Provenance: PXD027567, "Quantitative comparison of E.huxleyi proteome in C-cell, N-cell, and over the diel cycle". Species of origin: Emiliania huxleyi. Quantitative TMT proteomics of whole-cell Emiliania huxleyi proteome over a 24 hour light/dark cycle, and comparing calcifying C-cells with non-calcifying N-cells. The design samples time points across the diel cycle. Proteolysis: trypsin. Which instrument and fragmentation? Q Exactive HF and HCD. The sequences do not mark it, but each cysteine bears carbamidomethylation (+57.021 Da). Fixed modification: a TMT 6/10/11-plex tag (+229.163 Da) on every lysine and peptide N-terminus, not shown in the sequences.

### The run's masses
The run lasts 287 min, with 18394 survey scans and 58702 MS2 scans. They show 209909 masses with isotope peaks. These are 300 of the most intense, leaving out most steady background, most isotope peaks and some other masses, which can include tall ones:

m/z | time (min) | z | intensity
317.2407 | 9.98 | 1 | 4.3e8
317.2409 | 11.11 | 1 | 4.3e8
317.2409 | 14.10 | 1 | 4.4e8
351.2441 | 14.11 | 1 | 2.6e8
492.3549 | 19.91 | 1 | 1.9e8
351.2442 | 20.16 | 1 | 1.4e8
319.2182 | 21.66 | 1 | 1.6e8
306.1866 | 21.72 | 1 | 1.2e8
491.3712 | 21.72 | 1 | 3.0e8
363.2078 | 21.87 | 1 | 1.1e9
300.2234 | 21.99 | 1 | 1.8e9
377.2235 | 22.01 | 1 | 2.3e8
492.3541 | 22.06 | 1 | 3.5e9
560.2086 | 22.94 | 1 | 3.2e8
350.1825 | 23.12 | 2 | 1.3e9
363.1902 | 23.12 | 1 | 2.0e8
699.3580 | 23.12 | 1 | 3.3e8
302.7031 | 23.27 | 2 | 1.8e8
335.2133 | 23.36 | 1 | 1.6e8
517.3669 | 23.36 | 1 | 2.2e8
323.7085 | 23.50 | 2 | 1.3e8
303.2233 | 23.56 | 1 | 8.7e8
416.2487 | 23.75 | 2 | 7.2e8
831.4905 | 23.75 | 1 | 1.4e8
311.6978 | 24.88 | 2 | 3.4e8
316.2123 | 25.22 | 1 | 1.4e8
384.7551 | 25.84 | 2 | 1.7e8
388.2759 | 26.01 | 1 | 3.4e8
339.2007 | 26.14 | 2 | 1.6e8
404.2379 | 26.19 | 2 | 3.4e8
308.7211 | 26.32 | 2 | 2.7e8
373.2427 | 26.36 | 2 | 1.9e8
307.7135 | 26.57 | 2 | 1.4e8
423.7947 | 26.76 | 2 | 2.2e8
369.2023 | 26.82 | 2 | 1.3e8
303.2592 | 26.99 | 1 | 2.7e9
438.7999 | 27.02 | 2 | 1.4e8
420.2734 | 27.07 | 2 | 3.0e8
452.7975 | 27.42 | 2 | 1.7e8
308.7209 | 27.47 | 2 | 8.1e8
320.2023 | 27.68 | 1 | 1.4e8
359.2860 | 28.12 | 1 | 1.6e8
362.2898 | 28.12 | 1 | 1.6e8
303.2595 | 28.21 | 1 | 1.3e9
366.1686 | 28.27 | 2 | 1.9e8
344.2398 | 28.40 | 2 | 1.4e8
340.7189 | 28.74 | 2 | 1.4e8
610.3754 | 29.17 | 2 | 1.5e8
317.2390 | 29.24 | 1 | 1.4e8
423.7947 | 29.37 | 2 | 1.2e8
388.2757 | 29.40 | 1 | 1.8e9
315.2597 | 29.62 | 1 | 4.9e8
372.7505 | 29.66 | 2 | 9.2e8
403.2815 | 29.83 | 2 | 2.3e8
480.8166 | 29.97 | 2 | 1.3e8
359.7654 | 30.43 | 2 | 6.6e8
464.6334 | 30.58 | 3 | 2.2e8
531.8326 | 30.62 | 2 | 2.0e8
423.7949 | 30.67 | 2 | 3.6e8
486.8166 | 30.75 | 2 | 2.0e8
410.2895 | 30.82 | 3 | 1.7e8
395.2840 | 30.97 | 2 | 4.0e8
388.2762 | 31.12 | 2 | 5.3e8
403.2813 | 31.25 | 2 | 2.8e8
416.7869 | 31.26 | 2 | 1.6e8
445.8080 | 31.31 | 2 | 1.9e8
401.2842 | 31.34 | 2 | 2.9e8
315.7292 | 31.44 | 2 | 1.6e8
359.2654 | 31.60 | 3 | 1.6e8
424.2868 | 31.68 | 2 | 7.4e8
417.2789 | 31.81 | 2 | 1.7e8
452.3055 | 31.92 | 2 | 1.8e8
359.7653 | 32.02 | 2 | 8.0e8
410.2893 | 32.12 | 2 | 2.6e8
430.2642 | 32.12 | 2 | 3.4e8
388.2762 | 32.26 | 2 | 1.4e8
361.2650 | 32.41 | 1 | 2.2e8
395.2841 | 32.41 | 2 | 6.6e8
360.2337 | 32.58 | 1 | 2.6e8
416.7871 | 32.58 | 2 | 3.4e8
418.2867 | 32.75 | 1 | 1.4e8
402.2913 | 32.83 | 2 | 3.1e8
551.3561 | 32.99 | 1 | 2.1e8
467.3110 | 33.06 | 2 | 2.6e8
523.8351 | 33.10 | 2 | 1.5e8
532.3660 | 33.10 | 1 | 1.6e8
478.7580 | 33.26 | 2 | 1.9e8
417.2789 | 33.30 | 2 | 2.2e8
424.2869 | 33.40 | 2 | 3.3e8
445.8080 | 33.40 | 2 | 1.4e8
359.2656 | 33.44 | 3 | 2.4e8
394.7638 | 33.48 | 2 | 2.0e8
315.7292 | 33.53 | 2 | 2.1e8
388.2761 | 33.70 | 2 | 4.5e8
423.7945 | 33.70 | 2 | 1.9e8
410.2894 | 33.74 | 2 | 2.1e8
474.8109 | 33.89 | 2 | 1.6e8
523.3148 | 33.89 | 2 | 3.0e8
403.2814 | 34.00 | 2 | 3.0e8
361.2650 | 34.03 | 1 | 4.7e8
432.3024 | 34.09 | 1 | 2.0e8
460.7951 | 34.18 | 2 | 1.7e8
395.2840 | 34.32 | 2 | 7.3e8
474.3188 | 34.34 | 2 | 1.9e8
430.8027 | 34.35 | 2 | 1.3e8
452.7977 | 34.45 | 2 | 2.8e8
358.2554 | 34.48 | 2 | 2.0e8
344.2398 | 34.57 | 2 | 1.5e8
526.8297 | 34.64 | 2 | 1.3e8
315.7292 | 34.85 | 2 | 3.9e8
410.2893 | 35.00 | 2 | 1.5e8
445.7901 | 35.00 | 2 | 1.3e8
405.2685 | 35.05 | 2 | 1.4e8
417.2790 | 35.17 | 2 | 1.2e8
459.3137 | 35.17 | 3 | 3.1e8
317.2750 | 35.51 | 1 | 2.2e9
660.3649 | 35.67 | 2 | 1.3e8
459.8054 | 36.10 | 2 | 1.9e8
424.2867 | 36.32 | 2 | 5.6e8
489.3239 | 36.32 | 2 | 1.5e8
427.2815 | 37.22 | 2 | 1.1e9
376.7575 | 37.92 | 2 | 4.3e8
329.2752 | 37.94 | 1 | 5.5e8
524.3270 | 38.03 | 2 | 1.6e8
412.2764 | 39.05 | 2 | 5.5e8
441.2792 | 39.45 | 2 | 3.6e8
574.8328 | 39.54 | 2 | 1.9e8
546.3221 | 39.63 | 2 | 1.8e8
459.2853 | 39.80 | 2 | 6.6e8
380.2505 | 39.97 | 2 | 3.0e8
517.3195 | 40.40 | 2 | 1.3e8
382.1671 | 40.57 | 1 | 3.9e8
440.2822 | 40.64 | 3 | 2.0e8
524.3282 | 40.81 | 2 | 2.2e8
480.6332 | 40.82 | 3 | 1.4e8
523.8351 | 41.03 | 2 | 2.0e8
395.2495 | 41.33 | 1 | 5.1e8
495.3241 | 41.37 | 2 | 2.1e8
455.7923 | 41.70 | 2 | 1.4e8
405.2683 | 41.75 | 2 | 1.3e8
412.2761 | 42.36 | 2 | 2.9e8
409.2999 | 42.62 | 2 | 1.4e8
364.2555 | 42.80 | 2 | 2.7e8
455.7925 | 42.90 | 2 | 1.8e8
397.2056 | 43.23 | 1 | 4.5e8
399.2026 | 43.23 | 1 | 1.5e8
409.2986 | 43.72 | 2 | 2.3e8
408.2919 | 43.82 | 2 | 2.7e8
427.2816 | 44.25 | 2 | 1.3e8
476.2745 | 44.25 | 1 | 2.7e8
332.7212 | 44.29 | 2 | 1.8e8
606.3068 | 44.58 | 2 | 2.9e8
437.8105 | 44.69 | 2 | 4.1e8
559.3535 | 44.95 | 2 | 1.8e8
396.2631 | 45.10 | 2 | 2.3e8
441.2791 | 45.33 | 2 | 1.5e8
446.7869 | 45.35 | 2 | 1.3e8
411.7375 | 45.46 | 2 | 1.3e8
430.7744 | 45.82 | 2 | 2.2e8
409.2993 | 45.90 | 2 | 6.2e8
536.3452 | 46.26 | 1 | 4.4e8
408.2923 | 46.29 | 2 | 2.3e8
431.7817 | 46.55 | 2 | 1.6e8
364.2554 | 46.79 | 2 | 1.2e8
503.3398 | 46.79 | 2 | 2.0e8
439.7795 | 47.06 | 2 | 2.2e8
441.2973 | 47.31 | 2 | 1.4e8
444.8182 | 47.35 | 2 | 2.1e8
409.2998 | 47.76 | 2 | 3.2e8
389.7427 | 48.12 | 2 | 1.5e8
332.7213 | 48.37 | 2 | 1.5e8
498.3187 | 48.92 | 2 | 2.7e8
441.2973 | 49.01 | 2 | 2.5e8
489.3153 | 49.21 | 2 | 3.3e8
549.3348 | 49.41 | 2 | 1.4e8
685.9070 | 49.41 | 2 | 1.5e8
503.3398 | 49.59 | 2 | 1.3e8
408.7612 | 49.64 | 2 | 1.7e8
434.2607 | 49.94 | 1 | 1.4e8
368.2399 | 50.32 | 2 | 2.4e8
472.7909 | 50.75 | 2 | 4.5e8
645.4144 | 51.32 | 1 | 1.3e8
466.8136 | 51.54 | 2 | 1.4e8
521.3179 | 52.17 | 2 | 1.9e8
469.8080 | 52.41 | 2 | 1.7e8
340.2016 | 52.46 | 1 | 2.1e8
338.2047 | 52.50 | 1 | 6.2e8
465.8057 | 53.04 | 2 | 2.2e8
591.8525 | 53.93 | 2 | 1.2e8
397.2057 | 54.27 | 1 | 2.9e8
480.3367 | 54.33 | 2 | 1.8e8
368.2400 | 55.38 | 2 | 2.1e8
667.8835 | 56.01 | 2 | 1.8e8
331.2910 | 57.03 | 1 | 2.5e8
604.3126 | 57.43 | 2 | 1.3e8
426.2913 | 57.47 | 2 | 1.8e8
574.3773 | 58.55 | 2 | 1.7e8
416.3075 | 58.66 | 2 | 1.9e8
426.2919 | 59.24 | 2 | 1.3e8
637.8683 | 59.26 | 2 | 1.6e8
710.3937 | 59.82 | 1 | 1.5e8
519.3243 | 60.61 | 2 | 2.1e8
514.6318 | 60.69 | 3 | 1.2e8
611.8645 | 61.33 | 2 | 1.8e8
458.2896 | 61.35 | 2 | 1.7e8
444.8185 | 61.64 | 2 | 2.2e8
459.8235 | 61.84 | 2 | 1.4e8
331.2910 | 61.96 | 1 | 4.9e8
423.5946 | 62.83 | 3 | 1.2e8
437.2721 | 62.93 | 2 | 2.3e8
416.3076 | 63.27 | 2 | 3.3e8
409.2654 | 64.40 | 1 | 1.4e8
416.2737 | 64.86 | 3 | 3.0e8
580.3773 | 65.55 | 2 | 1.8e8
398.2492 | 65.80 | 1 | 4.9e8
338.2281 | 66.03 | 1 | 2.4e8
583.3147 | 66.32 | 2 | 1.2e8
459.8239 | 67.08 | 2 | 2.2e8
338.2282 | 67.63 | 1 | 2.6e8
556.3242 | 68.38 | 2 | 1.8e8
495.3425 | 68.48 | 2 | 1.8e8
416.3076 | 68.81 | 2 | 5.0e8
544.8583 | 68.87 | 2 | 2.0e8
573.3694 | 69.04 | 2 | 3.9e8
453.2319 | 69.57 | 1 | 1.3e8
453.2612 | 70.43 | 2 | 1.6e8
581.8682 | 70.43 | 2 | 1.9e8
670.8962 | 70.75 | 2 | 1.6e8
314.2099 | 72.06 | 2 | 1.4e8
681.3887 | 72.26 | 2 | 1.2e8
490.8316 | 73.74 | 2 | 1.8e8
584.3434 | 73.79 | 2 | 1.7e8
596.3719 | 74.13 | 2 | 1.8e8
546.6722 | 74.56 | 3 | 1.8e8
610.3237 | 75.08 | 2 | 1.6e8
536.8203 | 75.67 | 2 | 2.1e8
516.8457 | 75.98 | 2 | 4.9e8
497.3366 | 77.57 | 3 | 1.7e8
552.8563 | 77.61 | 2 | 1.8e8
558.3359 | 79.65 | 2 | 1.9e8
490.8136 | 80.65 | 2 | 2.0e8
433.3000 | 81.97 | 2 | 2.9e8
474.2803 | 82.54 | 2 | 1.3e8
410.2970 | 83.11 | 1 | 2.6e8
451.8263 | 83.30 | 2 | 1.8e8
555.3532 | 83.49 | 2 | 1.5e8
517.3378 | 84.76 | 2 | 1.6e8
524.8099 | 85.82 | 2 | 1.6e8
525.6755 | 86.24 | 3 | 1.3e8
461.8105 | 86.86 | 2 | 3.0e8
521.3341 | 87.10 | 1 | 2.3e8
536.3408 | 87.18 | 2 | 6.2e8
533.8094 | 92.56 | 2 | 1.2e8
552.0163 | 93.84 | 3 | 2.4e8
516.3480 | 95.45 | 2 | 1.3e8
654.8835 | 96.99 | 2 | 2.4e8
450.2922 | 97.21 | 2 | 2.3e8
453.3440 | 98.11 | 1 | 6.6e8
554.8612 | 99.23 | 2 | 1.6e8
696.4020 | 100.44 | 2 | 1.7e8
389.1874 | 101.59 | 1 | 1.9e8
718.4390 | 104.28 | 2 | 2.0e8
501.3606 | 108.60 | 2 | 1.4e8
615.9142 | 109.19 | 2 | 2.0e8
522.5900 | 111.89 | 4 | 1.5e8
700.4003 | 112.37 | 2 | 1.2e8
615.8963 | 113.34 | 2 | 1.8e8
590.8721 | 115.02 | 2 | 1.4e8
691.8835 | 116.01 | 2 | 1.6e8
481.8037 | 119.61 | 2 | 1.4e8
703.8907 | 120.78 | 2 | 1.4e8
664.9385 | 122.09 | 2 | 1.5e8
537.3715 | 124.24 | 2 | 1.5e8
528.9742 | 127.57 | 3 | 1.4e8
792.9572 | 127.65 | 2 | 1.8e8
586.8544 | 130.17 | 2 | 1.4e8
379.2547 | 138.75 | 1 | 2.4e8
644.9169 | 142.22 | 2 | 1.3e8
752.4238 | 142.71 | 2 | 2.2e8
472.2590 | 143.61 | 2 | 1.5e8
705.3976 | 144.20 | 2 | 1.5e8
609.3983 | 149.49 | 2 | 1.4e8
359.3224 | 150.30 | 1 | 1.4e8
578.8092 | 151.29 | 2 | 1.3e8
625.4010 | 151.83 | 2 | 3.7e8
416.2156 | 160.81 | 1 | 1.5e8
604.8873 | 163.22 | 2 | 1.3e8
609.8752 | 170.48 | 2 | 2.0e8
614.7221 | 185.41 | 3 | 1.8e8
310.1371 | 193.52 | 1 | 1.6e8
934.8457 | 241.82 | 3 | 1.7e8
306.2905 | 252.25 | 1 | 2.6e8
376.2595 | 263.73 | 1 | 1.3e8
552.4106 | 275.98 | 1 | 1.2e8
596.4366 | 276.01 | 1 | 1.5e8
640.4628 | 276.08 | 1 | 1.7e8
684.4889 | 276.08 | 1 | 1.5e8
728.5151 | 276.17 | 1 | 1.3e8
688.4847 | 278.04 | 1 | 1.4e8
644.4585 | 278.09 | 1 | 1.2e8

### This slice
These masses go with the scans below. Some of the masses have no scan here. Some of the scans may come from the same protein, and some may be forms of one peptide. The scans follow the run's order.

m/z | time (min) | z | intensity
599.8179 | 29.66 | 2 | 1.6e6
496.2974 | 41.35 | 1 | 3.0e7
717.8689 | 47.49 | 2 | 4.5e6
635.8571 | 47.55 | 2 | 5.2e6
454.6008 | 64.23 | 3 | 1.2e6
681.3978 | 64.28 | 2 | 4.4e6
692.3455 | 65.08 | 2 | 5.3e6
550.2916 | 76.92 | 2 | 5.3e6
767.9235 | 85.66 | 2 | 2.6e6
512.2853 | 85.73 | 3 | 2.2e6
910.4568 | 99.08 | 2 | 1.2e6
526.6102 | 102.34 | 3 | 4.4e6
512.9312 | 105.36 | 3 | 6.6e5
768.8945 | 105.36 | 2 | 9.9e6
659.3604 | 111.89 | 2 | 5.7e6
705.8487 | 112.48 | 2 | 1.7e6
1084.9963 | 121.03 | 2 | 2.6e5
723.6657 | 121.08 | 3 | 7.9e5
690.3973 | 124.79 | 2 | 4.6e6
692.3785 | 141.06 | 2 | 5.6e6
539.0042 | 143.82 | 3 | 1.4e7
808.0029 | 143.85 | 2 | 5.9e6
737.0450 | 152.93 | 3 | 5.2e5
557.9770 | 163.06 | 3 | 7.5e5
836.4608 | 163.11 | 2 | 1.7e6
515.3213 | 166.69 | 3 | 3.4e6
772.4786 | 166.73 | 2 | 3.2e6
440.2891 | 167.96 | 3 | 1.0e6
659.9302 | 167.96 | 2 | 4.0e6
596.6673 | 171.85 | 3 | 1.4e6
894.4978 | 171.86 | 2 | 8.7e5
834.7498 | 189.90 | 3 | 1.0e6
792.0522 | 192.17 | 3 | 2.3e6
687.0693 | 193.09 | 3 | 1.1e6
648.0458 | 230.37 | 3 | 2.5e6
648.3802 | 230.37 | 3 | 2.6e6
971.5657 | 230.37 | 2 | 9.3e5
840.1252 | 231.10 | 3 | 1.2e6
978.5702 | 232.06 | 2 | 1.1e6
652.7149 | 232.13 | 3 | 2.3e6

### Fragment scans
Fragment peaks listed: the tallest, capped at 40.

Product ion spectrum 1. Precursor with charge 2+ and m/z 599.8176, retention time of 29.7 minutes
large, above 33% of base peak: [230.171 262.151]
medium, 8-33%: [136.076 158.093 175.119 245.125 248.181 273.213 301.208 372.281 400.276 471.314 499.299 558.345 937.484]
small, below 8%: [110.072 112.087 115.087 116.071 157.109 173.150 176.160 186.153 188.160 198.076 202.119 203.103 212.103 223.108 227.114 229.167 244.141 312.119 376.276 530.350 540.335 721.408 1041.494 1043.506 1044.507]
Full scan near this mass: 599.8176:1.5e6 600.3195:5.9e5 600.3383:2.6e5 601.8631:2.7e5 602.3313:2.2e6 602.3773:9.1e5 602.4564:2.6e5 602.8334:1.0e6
Assigned peaks: 175.119 y1, 262.151 y2, 301.208 b1, 400.276 b2, 471.314 b3, 558.345 b4, 721.408 b5, 937.484 b7, 157.109 y1-18, 158.093 y1-17, 244.141 y2-18, 245.125 y2-17, 540.335 b4-18, 273.213 a1, 372.281 a2, 530.350 a4, 112.087 imm. R-17, 136.076 imm. Y, 230.171 whole tag
Likeliest peptide: AVASYTDSR (confidence 0.99)

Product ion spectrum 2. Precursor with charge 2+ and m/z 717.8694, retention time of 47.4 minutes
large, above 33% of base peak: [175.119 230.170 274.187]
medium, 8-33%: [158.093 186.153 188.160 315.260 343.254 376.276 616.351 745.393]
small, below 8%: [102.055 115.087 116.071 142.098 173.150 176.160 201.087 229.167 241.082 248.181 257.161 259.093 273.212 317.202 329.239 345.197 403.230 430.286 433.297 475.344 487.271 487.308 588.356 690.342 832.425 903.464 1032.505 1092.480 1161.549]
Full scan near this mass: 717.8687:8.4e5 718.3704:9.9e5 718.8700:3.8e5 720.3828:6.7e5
Assigned peaks: 175.119 y1, 274.187 y2, 403.230 y3, 690.342 y6, 1092.480 y10, 343.254 b1, 430.286 b2, 487.308 b3, 616.351 b4, 745.393 b5, 832.425 b6, 903.464 b7, 1032.505 b8, 1161.549 b9, 158.093 y1-17, 257.161 y2-17, 315.260 a1, 588.356 a4, 201.087 int. AE, 241.082 int. EE-18, 259.093 int. EE, 102.055 imm. E, 230.170 whole tag
Likeliest peptide: LSGEESAEEVR (confidence 0.99)

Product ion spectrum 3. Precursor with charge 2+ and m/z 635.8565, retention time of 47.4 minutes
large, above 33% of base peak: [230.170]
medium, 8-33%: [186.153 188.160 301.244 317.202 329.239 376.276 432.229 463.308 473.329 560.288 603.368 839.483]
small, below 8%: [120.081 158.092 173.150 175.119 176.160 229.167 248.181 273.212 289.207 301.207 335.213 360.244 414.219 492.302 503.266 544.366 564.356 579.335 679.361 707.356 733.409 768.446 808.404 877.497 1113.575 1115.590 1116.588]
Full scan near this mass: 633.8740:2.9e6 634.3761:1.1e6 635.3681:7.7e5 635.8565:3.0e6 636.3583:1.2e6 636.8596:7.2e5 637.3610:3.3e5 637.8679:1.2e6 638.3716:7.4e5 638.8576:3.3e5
Assigned peaks: 376.276 y1, 463.308 y2, 564.356 y3, 768.446 y5, 839.483 y6, 317.202 b1, 432.229 b2, 503.266 b3, 560.288 b4, 707.356 b5, 808.404 b6, 414.219 b2-18, 289.207 a1, 679.361 a5, 120.081 imm. F, 230.170 whole tag
Likeliest peptide: SDAGFTSK (confidence 0.99)

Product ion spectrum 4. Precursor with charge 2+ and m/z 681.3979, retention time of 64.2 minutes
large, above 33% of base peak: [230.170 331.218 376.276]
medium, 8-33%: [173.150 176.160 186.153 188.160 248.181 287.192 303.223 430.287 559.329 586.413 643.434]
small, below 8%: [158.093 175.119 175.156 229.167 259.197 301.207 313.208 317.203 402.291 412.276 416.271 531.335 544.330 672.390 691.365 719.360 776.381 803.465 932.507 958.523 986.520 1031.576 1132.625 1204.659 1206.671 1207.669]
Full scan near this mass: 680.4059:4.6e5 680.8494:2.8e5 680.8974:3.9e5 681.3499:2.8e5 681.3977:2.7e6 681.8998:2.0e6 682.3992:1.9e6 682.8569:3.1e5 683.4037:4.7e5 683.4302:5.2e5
Assigned peaks: 376.276 y1, 586.413 y3, 643.434 y4, 803.465 y5, 932.507 y6, 1031.576 y7, 331.218 b1, 430.287 b2, 559.329 b3, 719.360 b4, 776.381 b5, 986.520 b7, 412.276 b2-18, 303.223 a1, 402.291 a2, 531.335 a3, 691.365 a4, 958.523 a7, 672.390 prec-18^2, 230.170 whole tag
Likeliest peptide: TVECGPIK (confidence 0.99)

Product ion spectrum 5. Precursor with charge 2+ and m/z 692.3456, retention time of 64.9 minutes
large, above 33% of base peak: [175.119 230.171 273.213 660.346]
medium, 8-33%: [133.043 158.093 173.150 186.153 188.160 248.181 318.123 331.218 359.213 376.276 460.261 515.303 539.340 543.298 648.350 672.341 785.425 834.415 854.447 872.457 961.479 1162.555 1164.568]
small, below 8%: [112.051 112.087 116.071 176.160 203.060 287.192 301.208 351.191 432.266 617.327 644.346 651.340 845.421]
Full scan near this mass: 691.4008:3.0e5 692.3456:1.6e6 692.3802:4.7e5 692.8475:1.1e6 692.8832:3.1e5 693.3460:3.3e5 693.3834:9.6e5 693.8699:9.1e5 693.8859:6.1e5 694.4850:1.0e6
Assigned peaks: 175.119 y1, 648.350 y5, 359.213 b1, 460.261 b2, 158.093 y1-17, 318.123 y2-17, 961.479 y8-64, 543.298 b3-64, 672.341 b4-64, 785.425 b5-64, 872.457 b6-64, 331.218 a1, 432.266 a2, 660.346 prec-64^2, 112.087 imm. R-17, 133.043 imm. C(cam), 230.171 whole tag
Likeliest peptide: ETM(ox)ELSLCR (confidence 0.99)

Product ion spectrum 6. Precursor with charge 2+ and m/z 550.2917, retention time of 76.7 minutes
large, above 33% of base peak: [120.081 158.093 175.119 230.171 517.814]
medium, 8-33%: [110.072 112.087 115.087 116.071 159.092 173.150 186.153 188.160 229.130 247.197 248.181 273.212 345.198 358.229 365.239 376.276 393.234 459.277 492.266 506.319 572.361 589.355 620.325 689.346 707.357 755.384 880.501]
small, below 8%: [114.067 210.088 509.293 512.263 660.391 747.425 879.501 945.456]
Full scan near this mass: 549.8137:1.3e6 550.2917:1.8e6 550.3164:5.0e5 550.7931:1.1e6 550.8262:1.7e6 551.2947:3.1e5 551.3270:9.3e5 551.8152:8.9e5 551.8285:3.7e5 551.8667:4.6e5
Assigned peaks: 175.119 y1, 755.384 y6, 345.198 b1, 492.266 b2, 620.325 b3, 707.357 b4, 158.093 y1-17, 229.130 y2-17, 689.346 b4-18, 112.087 imm. R-17, 120.081 imm. F, 230.171 whole tag
Likeliest peptide: DFQSFAR (confidence 0.70)

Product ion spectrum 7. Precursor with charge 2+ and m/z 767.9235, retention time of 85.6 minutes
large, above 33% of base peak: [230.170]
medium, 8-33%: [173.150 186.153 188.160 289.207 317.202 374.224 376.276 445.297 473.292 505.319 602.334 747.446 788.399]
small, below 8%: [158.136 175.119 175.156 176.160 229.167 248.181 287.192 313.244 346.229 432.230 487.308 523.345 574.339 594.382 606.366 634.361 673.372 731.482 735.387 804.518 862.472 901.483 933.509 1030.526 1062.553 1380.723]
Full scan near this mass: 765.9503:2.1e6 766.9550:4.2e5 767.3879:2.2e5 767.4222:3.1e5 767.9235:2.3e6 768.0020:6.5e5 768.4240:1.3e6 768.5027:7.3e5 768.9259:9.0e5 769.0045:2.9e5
Assigned peaks: 376.276 y1, 505.319 y2, 634.361 y3, 747.446 y4, 862.472 y5, 933.509 y6, 1062.553 y7, 317.202 b1, 374.224 b2, 473.292 b3, 602.334 b4, 673.372 b5, 788.399 b6, 901.483 b7, 1030.526 b8, 487.308 y2-18, 289.207 a1, 346.229 a2, 445.297 a3, 574.339 a4, 230.170 whole tag
Likeliest peptide: SGVEADIEEK (confidence 0.99)

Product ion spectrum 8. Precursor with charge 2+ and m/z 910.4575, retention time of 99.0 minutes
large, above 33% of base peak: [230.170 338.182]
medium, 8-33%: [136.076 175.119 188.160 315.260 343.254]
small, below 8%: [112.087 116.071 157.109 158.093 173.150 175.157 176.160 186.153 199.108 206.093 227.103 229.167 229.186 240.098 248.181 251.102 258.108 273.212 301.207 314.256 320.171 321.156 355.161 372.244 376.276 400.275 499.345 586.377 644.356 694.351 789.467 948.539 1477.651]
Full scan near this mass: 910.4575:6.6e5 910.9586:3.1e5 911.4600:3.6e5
Assigned peaks: 175.119 y1, 338.182 y2, 694.351 y5, 1477.651 y12, 343.254 b1, 157.109 y1-18, 158.093 y1-17, 320.171 y2-18, 321.156 y2-17, 315.260 a1, 199.108 int. PE-28, 227.103 int. PE, 240.098 int. EQ-18, 258.108 int. EQ, 355.161 int. PEQ, 112.087 imm. R-17, 136.076 imm. Y, 230.170 whole tag
Likeliest peptide: LPEQQEGDQLDYR (confidence 0.75)

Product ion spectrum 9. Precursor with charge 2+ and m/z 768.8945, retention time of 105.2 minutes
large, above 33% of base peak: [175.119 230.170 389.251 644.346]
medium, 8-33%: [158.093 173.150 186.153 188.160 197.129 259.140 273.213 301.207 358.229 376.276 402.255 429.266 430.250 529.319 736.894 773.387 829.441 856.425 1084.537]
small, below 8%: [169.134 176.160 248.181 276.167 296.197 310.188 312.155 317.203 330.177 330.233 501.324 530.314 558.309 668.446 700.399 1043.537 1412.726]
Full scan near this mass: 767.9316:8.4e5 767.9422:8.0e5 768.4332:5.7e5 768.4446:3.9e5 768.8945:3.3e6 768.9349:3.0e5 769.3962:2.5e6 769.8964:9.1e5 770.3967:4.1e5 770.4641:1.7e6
Assigned peaks: 175.119 y1, 276.167 y2, 389.251 y3, 301.207 b1, 430.250 b2, 529.319 b3, 644.346 b4, 773.387 b5, 158.093 y1-17, 259.140 y2-17, 700.399 y6-64, 829.441 y7-64, 1043.537 y9-64, 856.425 b6-64, 1084.537 b8-64, 273.213 a1, 402.255 a2, 501.324 a3, 736.894 prec-64^2, 230.170 whole tag
Likeliest peptide: AEVDEM(ox)IDLTR (confidence 0.99)

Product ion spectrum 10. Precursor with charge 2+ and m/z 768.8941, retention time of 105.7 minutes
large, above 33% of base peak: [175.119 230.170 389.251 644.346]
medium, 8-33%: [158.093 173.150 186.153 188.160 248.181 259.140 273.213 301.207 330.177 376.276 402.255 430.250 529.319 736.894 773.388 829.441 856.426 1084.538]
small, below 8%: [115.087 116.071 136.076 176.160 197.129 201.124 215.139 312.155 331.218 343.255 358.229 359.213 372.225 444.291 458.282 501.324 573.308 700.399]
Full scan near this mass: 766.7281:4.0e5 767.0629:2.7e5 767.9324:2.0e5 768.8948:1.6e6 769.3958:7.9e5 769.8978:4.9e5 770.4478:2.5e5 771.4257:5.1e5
The same precursor as scan 9. Shared peaks include that scan's b1, b2, b3, b4, b5, y1 and y3.
Assigned peaks: 175.119 y1, 389.251 y3, 301.207 b1, 430.250 b2, 529.319 b3, 644.346 b4, 773.388 b5, 158.093 y1-17, 259.140 y2-17, 372.225 y3-17, 700.399 y6-64, 829.441 y7-64, 856.426 b6-64, 1084.538 b8-64, 273.213 a1, 402.255 a2, 501.324 a3, 736.894 prec-64^2, 197.129 int. LT-18, 215.139 int. LT, 230.170 whole tag
Likeliest peptide: AEVDEM(ox)IDLTR (confidence 0.99)

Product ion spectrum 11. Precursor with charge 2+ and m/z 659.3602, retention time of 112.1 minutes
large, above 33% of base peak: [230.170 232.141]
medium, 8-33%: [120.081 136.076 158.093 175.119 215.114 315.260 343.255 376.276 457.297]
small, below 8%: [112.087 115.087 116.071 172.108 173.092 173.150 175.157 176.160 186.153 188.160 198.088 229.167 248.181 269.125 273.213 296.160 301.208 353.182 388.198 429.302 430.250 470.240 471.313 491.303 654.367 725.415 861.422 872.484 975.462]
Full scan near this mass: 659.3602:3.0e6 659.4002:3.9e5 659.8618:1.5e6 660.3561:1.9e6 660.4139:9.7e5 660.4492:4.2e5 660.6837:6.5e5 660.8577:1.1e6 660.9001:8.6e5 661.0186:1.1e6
Assigned peaks: 175.119 y1, 232.141 y2, 861.422 y8, 975.462 y9, 343.255 b1, 457.297 b2, 725.415 b5, 872.484 b6, 158.093 y1-17, 215.114 y2-17, 315.260 a1, 429.302 a2, 269.125 int. NPG, 112.087 imm. R-17, 120.081 imm. F, 230.170 whole tag
Likeliest peptide: INPGNFVDGR (confidence 0.99)

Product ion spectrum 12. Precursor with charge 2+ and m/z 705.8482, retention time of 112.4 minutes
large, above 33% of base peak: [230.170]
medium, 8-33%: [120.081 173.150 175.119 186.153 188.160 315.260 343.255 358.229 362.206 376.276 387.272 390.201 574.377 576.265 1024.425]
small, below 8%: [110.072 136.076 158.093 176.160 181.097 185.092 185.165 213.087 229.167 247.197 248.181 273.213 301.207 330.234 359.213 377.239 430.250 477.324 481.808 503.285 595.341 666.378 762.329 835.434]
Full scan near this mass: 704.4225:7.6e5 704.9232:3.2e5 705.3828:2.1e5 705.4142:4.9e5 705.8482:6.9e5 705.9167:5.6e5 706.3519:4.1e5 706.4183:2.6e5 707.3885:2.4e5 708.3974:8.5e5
Assigned peaks: 175.119 y1, 387.272 y3, 835.434 y7, 390.201 b1, 576.265 b3, 762.329 b5, 1024.425 b7, 158.093 y1-17, 362.206 a1, 120.081 imm. F, 230.170 whole tag
Likeliest peptide: CADEGFDLVR (confidence 0.98)

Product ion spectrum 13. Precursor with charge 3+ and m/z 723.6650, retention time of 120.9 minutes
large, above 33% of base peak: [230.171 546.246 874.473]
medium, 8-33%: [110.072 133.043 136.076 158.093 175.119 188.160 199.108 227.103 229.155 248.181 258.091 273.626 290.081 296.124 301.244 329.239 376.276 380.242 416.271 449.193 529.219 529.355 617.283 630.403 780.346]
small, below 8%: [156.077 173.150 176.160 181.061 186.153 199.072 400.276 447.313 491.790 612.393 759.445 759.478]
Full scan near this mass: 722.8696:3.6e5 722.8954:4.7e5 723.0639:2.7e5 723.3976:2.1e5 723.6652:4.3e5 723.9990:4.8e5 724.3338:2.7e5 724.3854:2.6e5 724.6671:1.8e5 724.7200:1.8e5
Assigned peaks: 175.119 y1, 449.193 y3, 546.246 y4, 273.626 y4^2, 617.283 y5, 780.346 y6, 329.239 b1, 416.271 b2, 529.355 b3, 630.403 b4, 759.445 b5, 874.473 b6, 158.093 y1-17, 529.219 y4-17, 612.393 b4-18, 301.244 a1, 199.108 int. PE-28, 227.103 int. PE, 258.091 int. PC, 290.081 int. EC, 133.043 imm. C(cam), 136.076 imm. Y, 230.171 whole tag
Likeliest peptide: VSLTEDPECEYAPCNR (confidence 0.99)

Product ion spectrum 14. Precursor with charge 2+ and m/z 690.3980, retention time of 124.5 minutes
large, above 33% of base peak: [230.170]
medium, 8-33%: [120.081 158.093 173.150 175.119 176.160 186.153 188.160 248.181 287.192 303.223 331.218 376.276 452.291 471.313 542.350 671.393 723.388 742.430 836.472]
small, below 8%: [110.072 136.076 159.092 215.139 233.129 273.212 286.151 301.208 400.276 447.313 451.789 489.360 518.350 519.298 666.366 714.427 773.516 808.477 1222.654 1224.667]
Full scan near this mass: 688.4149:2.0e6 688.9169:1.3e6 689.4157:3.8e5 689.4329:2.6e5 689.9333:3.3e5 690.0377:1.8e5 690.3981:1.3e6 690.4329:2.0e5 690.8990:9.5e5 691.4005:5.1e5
Assigned peaks: 175.119 y1, 714.427 y7, 331.218 b1, 519.298 b3, 666.366 b4, 723.388 b5, 836.472 b6, 158.093 y1-17, 286.151 y3-17, 303.223 a1, 808.477 a6, 120.081 imm. F, 230.170 whole tag
Likeliest peptide: TTSFGLLQGAR (confidence 0.99)

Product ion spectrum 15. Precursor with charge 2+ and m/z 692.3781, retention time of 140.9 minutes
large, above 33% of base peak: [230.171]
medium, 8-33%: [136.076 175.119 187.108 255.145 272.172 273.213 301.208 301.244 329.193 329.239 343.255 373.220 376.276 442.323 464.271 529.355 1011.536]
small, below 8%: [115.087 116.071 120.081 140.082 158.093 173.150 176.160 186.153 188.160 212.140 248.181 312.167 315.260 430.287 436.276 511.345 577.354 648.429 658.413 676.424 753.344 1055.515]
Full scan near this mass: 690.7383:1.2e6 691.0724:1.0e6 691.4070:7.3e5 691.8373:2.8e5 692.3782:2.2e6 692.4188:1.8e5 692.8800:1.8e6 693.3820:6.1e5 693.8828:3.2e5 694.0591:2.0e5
Assigned peaks: 175.119 y1, 272.172 y2, 373.220 y3, 1055.515 y9, 329.239 b1, 442.323 b2, 529.355 b3, 676.424 b4, 1011.536 b7, 158.093 y1-17, 255.145 y2-17, 511.345 b3-18, 658.413 b4-18, 301.244 a1, 648.429 a4, 120.081 imm. F, 136.076 imm. Y, 230.171 whole tag
Likeliest peptide: VLSFYGDTPR (confidence 0.99)

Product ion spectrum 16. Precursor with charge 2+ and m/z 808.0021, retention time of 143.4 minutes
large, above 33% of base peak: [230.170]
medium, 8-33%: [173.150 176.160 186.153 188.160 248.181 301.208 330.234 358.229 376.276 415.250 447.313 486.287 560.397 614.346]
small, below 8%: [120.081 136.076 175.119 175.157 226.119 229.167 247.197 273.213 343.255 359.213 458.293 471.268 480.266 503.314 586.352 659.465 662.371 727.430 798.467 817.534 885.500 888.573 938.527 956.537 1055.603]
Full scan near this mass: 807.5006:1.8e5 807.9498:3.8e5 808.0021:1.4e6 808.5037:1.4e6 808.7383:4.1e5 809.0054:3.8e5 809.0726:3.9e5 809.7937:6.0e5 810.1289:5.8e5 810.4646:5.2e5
Assigned peaks: 376.276 y1, 447.313 y2, 560.397 y3, 659.465 y4, 817.534 y6, 888.573 y7, 358.229 b1, 415.250 b2, 486.287 b3, 614.346 b4, 727.430 b5, 798.467 b6, 885.500 b7, 956.537 b8, 1055.603 b9, 938.527 b8-18, 330.234 a1, 458.293 a3, 586.352 a4, 230.170 whole tag
Likeliest peptide: QGAQLASAVLAK (confidence 0.99)

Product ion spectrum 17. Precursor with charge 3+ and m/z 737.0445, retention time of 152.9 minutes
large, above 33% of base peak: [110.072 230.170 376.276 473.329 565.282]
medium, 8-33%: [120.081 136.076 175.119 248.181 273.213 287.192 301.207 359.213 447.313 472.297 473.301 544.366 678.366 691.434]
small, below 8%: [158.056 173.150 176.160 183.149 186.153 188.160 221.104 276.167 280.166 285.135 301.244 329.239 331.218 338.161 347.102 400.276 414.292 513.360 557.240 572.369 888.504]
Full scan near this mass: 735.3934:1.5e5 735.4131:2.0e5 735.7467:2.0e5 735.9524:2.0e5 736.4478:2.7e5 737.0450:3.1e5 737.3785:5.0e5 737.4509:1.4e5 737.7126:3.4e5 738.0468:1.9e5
Assigned peaks: 376.276 y1, 473.329 y2, 544.366 y3, 691.434 y4, 287.192 b1, 565.282 b3, 678.366 b4, 888.504 b6, 285.135 int. HF, 347.102 int. CAD, 557.240 int. PLCAD, 110.072 imm. H, 120.081 imm. F, 136.076 imm. Y, 230.170 whole tag
Likeliest peptide: GYDIPLCADM(ox)HFAPK (confidence 0.99)

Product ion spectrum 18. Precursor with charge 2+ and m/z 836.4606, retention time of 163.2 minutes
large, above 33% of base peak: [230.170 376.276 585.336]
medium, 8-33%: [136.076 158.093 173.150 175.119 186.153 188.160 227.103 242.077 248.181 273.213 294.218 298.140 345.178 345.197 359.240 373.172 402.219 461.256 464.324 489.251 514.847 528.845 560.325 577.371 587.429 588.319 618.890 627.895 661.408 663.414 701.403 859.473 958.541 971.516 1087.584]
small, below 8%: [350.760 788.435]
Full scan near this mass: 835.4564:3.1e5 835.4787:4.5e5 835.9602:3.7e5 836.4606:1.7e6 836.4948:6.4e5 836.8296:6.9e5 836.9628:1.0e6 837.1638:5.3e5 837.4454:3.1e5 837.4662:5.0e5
Assigned peaks: 175.119 y1, 359.240 y3, 585.336 y5, 971.516 y9, 345.197 b1, 402.219 b2, 489.251 b3, 588.319 b4, 701.403 b5, 788.435 b6, 859.473 b7, 958.541 b8, 1087.584 b9, 158.093 y1-17, 461.256 a3, 560.325 a4, 298.140 int. PEA, 230.170 whole tag
Likeliest peptide: DGSVLSAVEPEALR (confidence 0.99)

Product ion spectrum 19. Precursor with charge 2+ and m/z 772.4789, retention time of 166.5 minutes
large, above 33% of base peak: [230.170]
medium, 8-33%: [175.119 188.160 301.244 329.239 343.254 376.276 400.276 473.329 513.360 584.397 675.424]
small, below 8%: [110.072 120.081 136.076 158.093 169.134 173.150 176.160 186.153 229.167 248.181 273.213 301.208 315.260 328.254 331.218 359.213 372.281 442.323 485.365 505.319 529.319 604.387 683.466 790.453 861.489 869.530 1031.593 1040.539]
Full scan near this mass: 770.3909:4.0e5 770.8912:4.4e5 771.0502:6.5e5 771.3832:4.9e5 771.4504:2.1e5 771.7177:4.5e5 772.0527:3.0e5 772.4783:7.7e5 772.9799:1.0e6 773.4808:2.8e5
Assigned peaks: 376.276 y1, 505.319 y2, 604.387 y3, 675.424 y4, 790.453 y5, 861.489 y6, 1031.593 y8, 329.239 b1, 400.276 b2, 513.360 b3, 584.397 b4, 683.466 b5, 869.530 b7, 301.244 a1, 372.281 a2, 485.365 a3, 230.170 whole tag
Likeliest peptide: VALAVADAVEK (confidence 0.99)

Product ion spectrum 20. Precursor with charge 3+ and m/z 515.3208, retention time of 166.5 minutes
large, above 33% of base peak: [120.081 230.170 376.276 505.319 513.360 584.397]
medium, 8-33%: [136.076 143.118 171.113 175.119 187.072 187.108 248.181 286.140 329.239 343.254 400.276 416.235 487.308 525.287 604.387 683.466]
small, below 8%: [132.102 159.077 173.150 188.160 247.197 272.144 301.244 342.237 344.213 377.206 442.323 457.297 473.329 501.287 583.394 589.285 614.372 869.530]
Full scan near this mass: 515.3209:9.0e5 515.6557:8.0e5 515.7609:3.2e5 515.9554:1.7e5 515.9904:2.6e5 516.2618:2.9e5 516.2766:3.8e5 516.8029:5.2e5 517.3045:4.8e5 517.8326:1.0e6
The same neutral mass as scan 19, in a different charge state and at about the same time. Shared peaks include scan 19's b2, b3, b4, b5, b7, y1, y2 and y3.
Assigned peaks: 376.276 y1, 505.319 y2, 604.387 y3, 329.239 b1, 400.276 b2, 513.360 b3, 584.397 b4, 683.466 b5, 869.530 b7, 487.308 y2-18, 301.244 a1, 143.118 int. AV-28, 159.077 int. AD-28, 171.113 int. AV, 187.072 int. AD, 286.140 int. VAD, 230.170 whole tag
Likeliest peptide: VALAVADAVEK (confidence 0.99)

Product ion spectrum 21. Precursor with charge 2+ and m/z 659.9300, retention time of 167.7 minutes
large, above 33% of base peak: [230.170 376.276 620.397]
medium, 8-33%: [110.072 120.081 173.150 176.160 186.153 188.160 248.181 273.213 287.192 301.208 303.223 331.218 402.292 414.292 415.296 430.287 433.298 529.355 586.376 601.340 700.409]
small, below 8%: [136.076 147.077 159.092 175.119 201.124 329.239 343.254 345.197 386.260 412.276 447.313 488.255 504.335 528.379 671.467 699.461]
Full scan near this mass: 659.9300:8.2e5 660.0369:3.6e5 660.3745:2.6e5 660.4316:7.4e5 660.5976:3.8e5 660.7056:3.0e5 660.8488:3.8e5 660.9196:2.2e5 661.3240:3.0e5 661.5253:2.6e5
Assigned peaks: 376.276 y1, 620.397 y3, 331.218 b1, 430.287 b2, 529.355 b3, 586.376 b4, 699.461 b5, 412.276 b2-18, 303.223 a1, 402.292 a2, 671.467 a5, 120.081 imm. F, 230.170 whole tag
Likeliest peptide: TVVGLPFK (confidence 0.99)

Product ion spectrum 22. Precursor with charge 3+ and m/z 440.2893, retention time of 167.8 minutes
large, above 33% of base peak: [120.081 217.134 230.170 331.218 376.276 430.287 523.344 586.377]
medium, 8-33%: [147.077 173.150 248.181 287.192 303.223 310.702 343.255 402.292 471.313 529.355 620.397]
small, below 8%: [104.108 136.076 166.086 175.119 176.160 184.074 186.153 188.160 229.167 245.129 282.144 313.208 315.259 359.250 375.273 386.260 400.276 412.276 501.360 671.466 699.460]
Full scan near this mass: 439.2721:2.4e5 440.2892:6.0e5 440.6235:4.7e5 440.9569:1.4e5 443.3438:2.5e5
Same neutral mass as scan 21, in a different charge state and at about the same time. Shared peaks include that scan's b1, b2, b3, b4, b5, y1 and y3.
Assigned peaks: 376.276 y1, 523.344 y2, 620.397 y3, 310.702 y3^2, 331.218 b1, 430.287 b2, 529.355 b3, 586.377 b4, 699.460 b5, 359.250 y1-17, 412.276 b2-18, 303.223 a1, 402.292 a2, 501.360 a3, 671.466 a5, 217.134 int. PF-28, 245.129 int. PF, 120.081 imm. F, 230.170 whole tag
Likeliest peptide: TVVGLPFK (confidence 0.99)

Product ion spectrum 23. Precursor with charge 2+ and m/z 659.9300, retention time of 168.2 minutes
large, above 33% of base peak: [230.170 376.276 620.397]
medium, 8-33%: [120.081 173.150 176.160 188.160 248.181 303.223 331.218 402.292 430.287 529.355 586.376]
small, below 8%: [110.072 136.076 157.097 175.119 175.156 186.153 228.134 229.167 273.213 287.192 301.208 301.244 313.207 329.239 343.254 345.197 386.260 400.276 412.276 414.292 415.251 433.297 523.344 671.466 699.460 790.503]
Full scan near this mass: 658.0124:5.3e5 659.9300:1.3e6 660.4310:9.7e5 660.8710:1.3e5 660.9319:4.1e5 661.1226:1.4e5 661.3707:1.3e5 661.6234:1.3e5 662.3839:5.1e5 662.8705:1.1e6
Same precursor as scan 21. Recurring here: scan 21's b1, b2, b3, b4, b5, y1 and y3.
Assigned peaks: 376.276 y1, 523.344 y2, 620.397 y3, 790.503 y5, 331.218 b1, 430.287 b2, 529.355 b3, 586.376 b4, 699.460 b5, 412.276 b2-18, 303.223 a1, 402.292 a2, 671.466 a5, 157.097 int. VG, 120.081 imm. F, 230.170 whole tag
Likeliest peptide: TVVGLPFK (confidence 0.99)

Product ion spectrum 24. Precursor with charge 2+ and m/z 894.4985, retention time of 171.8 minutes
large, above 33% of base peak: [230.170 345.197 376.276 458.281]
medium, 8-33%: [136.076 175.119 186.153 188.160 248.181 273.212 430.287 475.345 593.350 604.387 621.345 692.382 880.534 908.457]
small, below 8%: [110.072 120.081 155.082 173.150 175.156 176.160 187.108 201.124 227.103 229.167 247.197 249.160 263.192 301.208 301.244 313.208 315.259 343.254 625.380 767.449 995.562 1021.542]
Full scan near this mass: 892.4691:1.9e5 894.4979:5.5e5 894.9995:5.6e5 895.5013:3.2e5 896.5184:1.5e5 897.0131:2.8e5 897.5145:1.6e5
Assigned peaks: 376.276 y1, 475.345 y2, 604.387 y3, 767.449 y4, 880.534 y5, 995.562 y6, 345.197 b1, 458.281 b2, 621.345 b3, 692.382 b4, 908.457 b6, 1021.542 b7, 430.287 a2, 593.350 a3, 136.076 imm. Y, 230.170 whole tag
Likeliest peptide: DLYATDLYEVK (confidence 0.99)

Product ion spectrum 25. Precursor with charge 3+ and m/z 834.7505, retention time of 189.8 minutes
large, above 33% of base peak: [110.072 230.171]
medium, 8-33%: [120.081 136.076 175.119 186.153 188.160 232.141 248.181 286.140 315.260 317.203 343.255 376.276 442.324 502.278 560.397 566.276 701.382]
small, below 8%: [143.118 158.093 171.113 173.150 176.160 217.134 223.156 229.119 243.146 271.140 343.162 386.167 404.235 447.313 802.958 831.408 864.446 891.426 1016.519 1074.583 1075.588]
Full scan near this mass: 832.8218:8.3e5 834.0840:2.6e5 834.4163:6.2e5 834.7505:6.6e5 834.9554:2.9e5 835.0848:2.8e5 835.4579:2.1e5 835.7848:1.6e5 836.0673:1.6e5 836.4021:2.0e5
Assigned peaks: 175.119 y1, 232.141 y2, 343.255 b1, 701.382 b4, 864.446 b5, 1074.583 b7, 158.093 y1-17, 891.426 y17-18^2, 315.260 a1, 110.072 imm. H, 136.076 imm. Y, 230.171 whole tag, 1075.588 b7 13C
Likeliest peptide: LGWDYPLHLGVTEAGEGEDGR isolated at M+2 (confidence 0.80)

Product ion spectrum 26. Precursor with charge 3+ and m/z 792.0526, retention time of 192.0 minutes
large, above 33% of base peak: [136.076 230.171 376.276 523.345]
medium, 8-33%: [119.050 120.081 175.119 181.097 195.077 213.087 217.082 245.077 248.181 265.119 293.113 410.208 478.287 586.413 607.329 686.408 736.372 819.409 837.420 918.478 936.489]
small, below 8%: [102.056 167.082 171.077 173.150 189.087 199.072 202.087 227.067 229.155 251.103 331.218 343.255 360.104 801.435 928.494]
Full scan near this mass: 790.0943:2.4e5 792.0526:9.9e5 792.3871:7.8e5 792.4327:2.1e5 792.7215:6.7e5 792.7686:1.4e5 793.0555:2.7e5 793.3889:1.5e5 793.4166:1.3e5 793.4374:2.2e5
Assigned peaks: 376.276 y1, 523.345 y2, 686.408 y3, 801.435 y4, 331.218 b1, 478.287 b2, 607.329 b3, 736.372 b4, 837.420 b5, 936.489 b6, 819.409 b5-18, 918.478 b6-18, 189.087 int. TD-28, 199.072 int. TD-18, 217.082 int. TD, 227.067 int. DE-18, 245.077 int. DE, 265.119 int. YE-28, 293.113 int. YE, 360.104 int. DED, 102.056 imm. E, 120.081 imm. F, 136.076 imm. Y, 230.171 whole tag
Likeliest peptide: TFEETVYETDEDYFK (confidence 0.99)

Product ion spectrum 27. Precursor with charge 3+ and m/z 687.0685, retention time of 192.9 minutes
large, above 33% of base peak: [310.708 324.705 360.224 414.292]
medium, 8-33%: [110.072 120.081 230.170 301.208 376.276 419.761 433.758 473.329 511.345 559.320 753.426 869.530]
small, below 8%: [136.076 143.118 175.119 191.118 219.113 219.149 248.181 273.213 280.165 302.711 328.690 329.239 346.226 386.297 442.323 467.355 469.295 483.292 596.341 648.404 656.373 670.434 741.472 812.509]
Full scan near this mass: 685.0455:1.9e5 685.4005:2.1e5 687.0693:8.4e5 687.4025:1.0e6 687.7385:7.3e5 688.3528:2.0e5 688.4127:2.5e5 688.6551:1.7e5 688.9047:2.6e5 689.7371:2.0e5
Assigned peaks: 175.119 y1, 559.320 y5, 280.165 y5^2, 656.373 y6, 328.690 y6^2, 753.426 y7, 301.208 b1, 414.292 b2, 511.345 b3, 648.404 b4, 324.705 b4^2, 360.224 b5^2, 433.758 b6^2, 483.292 b7^2, 273.213 a1, 386.297 a2, 191.118 int. AF-28, 219.113 int. AF, 110.072 imm. H, 120.081 imm. F, 230.170 whole tag
Likeliest peptide: ALPHAFVLLDPPPSLSR (confidence 0.99)

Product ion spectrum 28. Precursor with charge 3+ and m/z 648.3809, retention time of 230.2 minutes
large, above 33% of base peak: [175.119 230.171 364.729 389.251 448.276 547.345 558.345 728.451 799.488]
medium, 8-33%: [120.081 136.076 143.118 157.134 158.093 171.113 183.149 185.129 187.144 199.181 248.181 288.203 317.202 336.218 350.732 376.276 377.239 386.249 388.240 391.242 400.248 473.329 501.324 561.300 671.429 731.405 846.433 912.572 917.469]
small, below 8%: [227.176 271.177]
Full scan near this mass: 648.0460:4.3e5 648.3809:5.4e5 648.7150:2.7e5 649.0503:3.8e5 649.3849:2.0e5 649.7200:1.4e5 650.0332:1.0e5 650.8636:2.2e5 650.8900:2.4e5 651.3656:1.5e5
Assigned peaks: 175.119 y1, 288.203 y2, 389.251 y3, 561.300 y5, 731.405 y7, 846.433 y8, 917.469 y9, 317.202 b1, 388.240 b2, 501.324 b3, 558.345 b4, 671.429 b5, 728.451 b6, 799.488 b7, 912.572 b8, 158.093 y1-17, 271.177 y2-17, 473.329 a3, 143.118 int. IG-28, 157.134 int. AI-28, 171.113 int. IG, 185.129 int. AI, 199.181 int. LL-28, 227.176 int. LL, 230.171 whole tag
Likeliest peptide: SAIGIGALLADGLGDTIR isolated at M+1 (confidence 0.99)

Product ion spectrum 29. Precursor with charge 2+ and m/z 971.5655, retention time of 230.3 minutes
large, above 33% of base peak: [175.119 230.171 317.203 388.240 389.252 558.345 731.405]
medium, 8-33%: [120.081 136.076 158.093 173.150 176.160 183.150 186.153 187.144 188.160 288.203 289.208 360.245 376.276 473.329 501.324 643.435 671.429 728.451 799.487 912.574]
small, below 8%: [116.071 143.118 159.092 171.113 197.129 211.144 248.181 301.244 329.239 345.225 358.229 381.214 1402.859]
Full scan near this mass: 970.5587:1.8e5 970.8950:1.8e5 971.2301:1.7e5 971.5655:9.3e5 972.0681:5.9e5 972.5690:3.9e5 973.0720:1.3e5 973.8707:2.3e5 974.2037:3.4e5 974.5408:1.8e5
Assigned peaks: 175.119 y1, 288.203 y2, 389.252 y3, 731.405 y7, 317.203 b1, 388.240 b2, 501.324 b3, 558.345 b4, 671.429 b5, 728.451 b6, 799.487 b7, 912.574 b8, 158.093 y1-17, 289.208 a1, 360.245 a2, 473.329 a3, 643.435 a5, 143.118 int. IG-28, 171.113 int. IG, 230.171 whole tag
Likeliest peptide: SAIGIGALLADGLGDTIR (confidence 0.99)

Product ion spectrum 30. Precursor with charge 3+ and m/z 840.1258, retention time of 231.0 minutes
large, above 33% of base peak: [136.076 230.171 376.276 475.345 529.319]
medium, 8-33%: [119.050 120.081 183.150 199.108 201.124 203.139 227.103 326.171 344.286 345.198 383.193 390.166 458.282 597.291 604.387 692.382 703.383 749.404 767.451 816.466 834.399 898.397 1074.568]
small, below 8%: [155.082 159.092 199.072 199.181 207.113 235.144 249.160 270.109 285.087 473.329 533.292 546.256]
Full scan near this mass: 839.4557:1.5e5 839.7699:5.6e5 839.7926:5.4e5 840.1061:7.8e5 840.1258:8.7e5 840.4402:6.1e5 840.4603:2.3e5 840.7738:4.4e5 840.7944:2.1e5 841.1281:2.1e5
Assigned peaks: 376.276 y1, 475.345 y2, 604.387 y3, 767.451 y4, 345.198 b1, 458.282 b2, 529.319 b3, 692.382 b4, 749.404 b5, 1074.568 b8, 155.082 int. GP, 326.171 int. PLD, 383.193 int. GPLD, 136.076 imm. Y, 230.171 whole tag
Likeliest peptide: DLAYGPLDLYATDLYEVK isolated at M+1 (confidence 0.99)

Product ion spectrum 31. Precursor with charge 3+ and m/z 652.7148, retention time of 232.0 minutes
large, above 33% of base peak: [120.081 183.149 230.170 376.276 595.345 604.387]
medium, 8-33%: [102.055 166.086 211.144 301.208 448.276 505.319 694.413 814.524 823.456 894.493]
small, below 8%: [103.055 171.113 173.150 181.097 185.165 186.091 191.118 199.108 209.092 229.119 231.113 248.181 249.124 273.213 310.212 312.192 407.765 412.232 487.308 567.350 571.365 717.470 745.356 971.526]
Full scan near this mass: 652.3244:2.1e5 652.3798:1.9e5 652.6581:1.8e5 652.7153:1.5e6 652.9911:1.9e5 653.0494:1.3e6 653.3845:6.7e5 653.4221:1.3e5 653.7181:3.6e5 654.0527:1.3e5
Assigned peaks: 376.276 y1, 505.319 y2, 604.387 y3, 717.470 y4, 814.524 y5, 407.765 y5^2, 301.208 b1, 448.276 b2, 595.345 b3, 694.413 b4, 823.456 b5, 894.493 b6, 487.308 y2-18, 273.213 a1, 171.113 int. TP-28, 181.097 int. TP-18, 183.149 int. PL-28, 199.108 int. TP, 211.144 int. PL, 229.119 int. VE, 231.113 int. FT-18, 249.124 int. FT, 310.212 int. PLV, 312.192 int. TPL, 102.055 imm. E, 120.081 imm. F, 230.170 whole tag
Likeliest peptide: AFFVEAFTPLVEK (confidence 0.99)

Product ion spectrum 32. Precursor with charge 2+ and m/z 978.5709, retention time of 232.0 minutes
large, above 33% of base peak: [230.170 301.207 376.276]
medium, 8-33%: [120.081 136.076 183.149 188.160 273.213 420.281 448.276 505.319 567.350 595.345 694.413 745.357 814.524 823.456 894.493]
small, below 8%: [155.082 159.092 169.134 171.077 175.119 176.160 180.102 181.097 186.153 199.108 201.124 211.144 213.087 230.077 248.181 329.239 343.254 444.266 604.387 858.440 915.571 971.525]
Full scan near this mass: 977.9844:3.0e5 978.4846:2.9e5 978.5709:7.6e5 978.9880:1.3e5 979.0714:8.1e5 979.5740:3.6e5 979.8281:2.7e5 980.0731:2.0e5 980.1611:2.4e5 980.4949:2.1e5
The same neutral mass as scan 31, in a different charge state and at about the same time. Recurring here: that scan's b3, b4, b5, b6, y1, y2, y3 and y5.
Assigned peaks: 376.276 y1, 505.319 y2, 604.387 y3, 814.524 y5, 915.571 y6, 301.207 b1, 448.276 b2, 595.345 b3, 694.413 b4, 823.456 b5, 894.493 b6, 273.213 a1, 420.281 a2, 181.097 int. TP-18, 183.149 int. PL-28, 199.108 int. TP, 211.144 int. PL, 120.081 imm. F, 230.170 whole tag
Likeliest peptide: AFFVEAFTPLVEK (confidence 0.99)

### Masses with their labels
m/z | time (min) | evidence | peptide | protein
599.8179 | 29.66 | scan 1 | AVASYTDSR | 4-hydroxy-3-methylbut-2-en-1-yl diphosphate synthase (ferredoxin), chloroplastic (R1EVZ7)
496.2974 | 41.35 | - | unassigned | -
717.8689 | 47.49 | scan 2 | LSGEESAEEVR | 4-hydroxy-3-methylbut-2-en-1-yl diphosphate synthase (ferredoxin), chloroplastic (R1EVZ7)
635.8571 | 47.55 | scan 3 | SDAGFTSK | 4-hydroxy-3-methylbut-2-en-1-yl diphosphate synthase (ferredoxin), chloroplastic (R1EVZ7)
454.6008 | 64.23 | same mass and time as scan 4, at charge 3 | TVECGPIK | 4-hydroxy-3-methylbut-2-en-1-yl diphosphate synthase (ferredoxin), chloroplastic (R1EVZ7)
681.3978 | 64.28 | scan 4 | TVECGPIK | 4-hydroxy-3-methylbut-2-en-1-yl diphosphate synthase (ferredoxin), chloroplastic (R1EVZ7)
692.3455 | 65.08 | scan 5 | ETM(ox)ELSLCR | Uncharacterized protein (R1EYP9)
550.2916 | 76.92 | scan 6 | DFQSFAR (uncertain) | 4-hydroxy-3-methylbut-2-en-1-yl diphosphate synthase (ferredoxin), chloroplastic (R1EVZ7), if the peptide is right
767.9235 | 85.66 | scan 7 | SGVEADIEEK | 4-hydroxy-3-methylbut-2-en-1-yl diphosphate synthase (ferredoxin), chloroplastic (R1EVZ7)
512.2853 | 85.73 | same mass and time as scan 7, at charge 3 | SGVEADIEEK | 4-hydroxy-3-methylbut-2-en-1-yl diphosphate synthase (ferredoxin), chloroplastic (R1EVZ7)
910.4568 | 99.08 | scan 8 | LPEQQEGDQLDYR (uncertain) | 4-hydroxy-3-methylbut-2-en-1-yl diphosphate synthase (ferredoxin), chloroplastic (R1EVZ7), if the peptide is right
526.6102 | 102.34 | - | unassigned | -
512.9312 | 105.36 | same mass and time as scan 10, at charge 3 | AEVDEM(ox)IDLTR | Uncharacterized protein (R1EYP9)
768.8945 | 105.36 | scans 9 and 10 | AEVDEM(ox)IDLTR | Uncharacterized protein (R1EYP9)
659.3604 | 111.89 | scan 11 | INPGNFVDGR | 4-hydroxy-3-methylbut-2-en-1-yl diphosphate synthase (ferredoxin), chloroplastic (R1EVZ7)
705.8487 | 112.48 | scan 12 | CADEGFDLVR | 4-hydroxy-3-methylbut-2-en-1-yl diphosphate synthase (ferredoxin), chloroplastic (R1EVZ7)
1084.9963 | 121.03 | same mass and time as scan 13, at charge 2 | VSLTEDPECEYAPCNR | 4-hydroxy-3-methylbut-2-en-1-yl diphosphate synthase (ferredoxin), chloroplastic (R1EVZ7)
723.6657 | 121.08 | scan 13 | VSLTEDPECEYAPCNR | 4-hydroxy-3-methylbut-2-en-1-yl diphosphate synthase (ferredoxin), chloroplastic (R1EVZ7)
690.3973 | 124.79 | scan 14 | TTSFGLLQGAR | 4-hydroxy-3-methylbut-2-en-1-yl diphosphate synthase (ferredoxin), chloroplastic (R1EVZ7)
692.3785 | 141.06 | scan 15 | VLSFYGDTPR | 4-hydroxy-3-methylbut-2-en-1-yl diphosphate synthase (ferredoxin), chloroplastic (R1EVZ7)
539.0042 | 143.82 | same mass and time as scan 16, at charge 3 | QGAQLASAVLAK | Uncharacterized protein (R1EYP9)
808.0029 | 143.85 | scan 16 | QGAQLASAVLAK | Uncharacterized protein (R1EYP9)
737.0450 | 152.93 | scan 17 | GYDIPLCADM(ox)HFAPK | 4-hydroxy-3-methylbut-2-en-1-yl diphosphate synthase (ferredoxin), chloroplastic (R1EVZ7)
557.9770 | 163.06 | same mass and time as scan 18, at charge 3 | DGSVLSAVEPEALR | 4-hydroxy-3-methylbut-2-en-1-yl diphosphate synthase (ferredoxin), chloroplastic (R1EVZ7)
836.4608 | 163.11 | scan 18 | DGSVLSAVEPEALR | 4-hydroxy-3-methylbut-2-en-1-yl diphosphate synthase (ferredoxin), chloroplastic (R1EVZ7)
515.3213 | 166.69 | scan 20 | VALAVADAVEK | 4-hydroxy-3-methylbut-2-en-1-yl diphosphate synthase (ferredoxin), chloroplastic (R1EVZ7)
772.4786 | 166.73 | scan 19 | VALAVADAVEK | 4-hydroxy-3-methylbut-2-en-1-yl diphosphate synthase (ferredoxin), chloroplastic (R1EVZ7)
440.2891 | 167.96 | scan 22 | TVVGLPFK | 4-hydroxy-3-methylbut-2-en-1-yl diphosphate synthase (ferredoxin), chloroplastic (R1EVZ7)
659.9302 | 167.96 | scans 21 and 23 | TVVGLPFK | 4-hydroxy-3-methylbut-2-en-1-yl diphosphate synthase (ferredoxin), chloroplastic (R1EVZ7)
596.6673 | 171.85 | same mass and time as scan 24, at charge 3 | DLYATDLYEVK | 4-hydroxy-3-methylbut-2-en-1-yl diphosphate synthase (ferredoxin), chloroplastic (R1EVZ7)
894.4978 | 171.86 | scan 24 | DLYATDLYEVK | 4-hydroxy-3-methylbut-2-en-1-yl diphosphate synthase (ferredoxin), chloroplastic (R1EVZ7)
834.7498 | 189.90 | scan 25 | LGWDYPLHLGVTEAGEGEDGR isolated at M+2 (uncertain) | 4-hydroxy-3-methylbut-2-en-1-yl diphosphate synthase (ferredoxin), chloroplastic (R1EVZ7), if the peptide is right
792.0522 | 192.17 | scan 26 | TFEETVYETDEDYFK | 4-hydroxy-3-methylbut-2-en-1-yl diphosphate synthase (ferredoxin), chloroplastic (R1EVZ7)
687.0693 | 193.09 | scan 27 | ALPHAFVLLDPPPSLSR | 4-hydroxy-3-methylbut-2-en-1-yl diphosphate synthase (ferredoxin), chloroplastic (R1EVZ7)
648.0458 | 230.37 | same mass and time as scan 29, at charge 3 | SAIGIGALLADGLGDTIR | 4-hydroxy-3-methylbut-2-en-1-yl diphosphate synthase (ferredoxin), chloroplastic (R1EVZ7)
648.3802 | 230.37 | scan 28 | SAIGIGALLADGLGDTIR isolated at M+1 | 4-hydroxy-3-methylbut-2-en-1-yl diphosphate synthase (ferredoxin), chloroplastic (R1EVZ7)
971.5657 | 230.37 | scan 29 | SAIGIGALLADGLGDTIR | 4-hydroxy-3-methylbut-2-en-1-yl diphosphate synthase (ferredoxin), chloroplastic (R1EVZ7)
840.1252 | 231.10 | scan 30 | DLAYGPLDLYATDLYEVK isolated at M+1 | 4-hydroxy-3-methylbut-2-en-1-yl diphosphate synthase (ferredoxin), chloroplastic (R1EVZ7)
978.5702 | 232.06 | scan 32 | AFFVEAFTPLVEK | 4-hydroxy-3-methylbut-2-en-1-yl diphosphate synthase (ferredoxin), chloroplastic (R1EVZ7)
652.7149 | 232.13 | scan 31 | AFFVEAFTPLVEK | 4-hydroxy-3-methylbut-2-en-1-yl diphosphate synthase (ferredoxin), chloroplastic (R1EVZ7)

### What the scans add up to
- Scans 1, 2, 3, 4, 7, 11, 12, 13, 14, 15, 17, 18, 19, 20, 21, 22, 23, 24, 26, 27, 28, 29, 30, 31 and 32: 20 peptides of 4-hydroxy-3-methylbut-2-en-1-yl diphosphate synthase (ferredoxin), chloroplastic (EMIHUDRAFT_442353, R1EVZ7). These scans cover residues 36-43, 55-64, 93-110, 116-123, 153-162, 185-210, 213-222, 224-238, 241-253, 274-283, 353-386, 406-414, 444-457, 470-477, 552-562, 566-582 and 653-663 of its 780 residues. Scans 6, 8 and 25 may belong here too.
- Scans 5, 9, 10 and 16: 3 peptides of Uncharacterized protein (EMIHUDRAFT_237243, R1EYP9). These scans cover residues 81-92 and 102-121 of its 140 residues.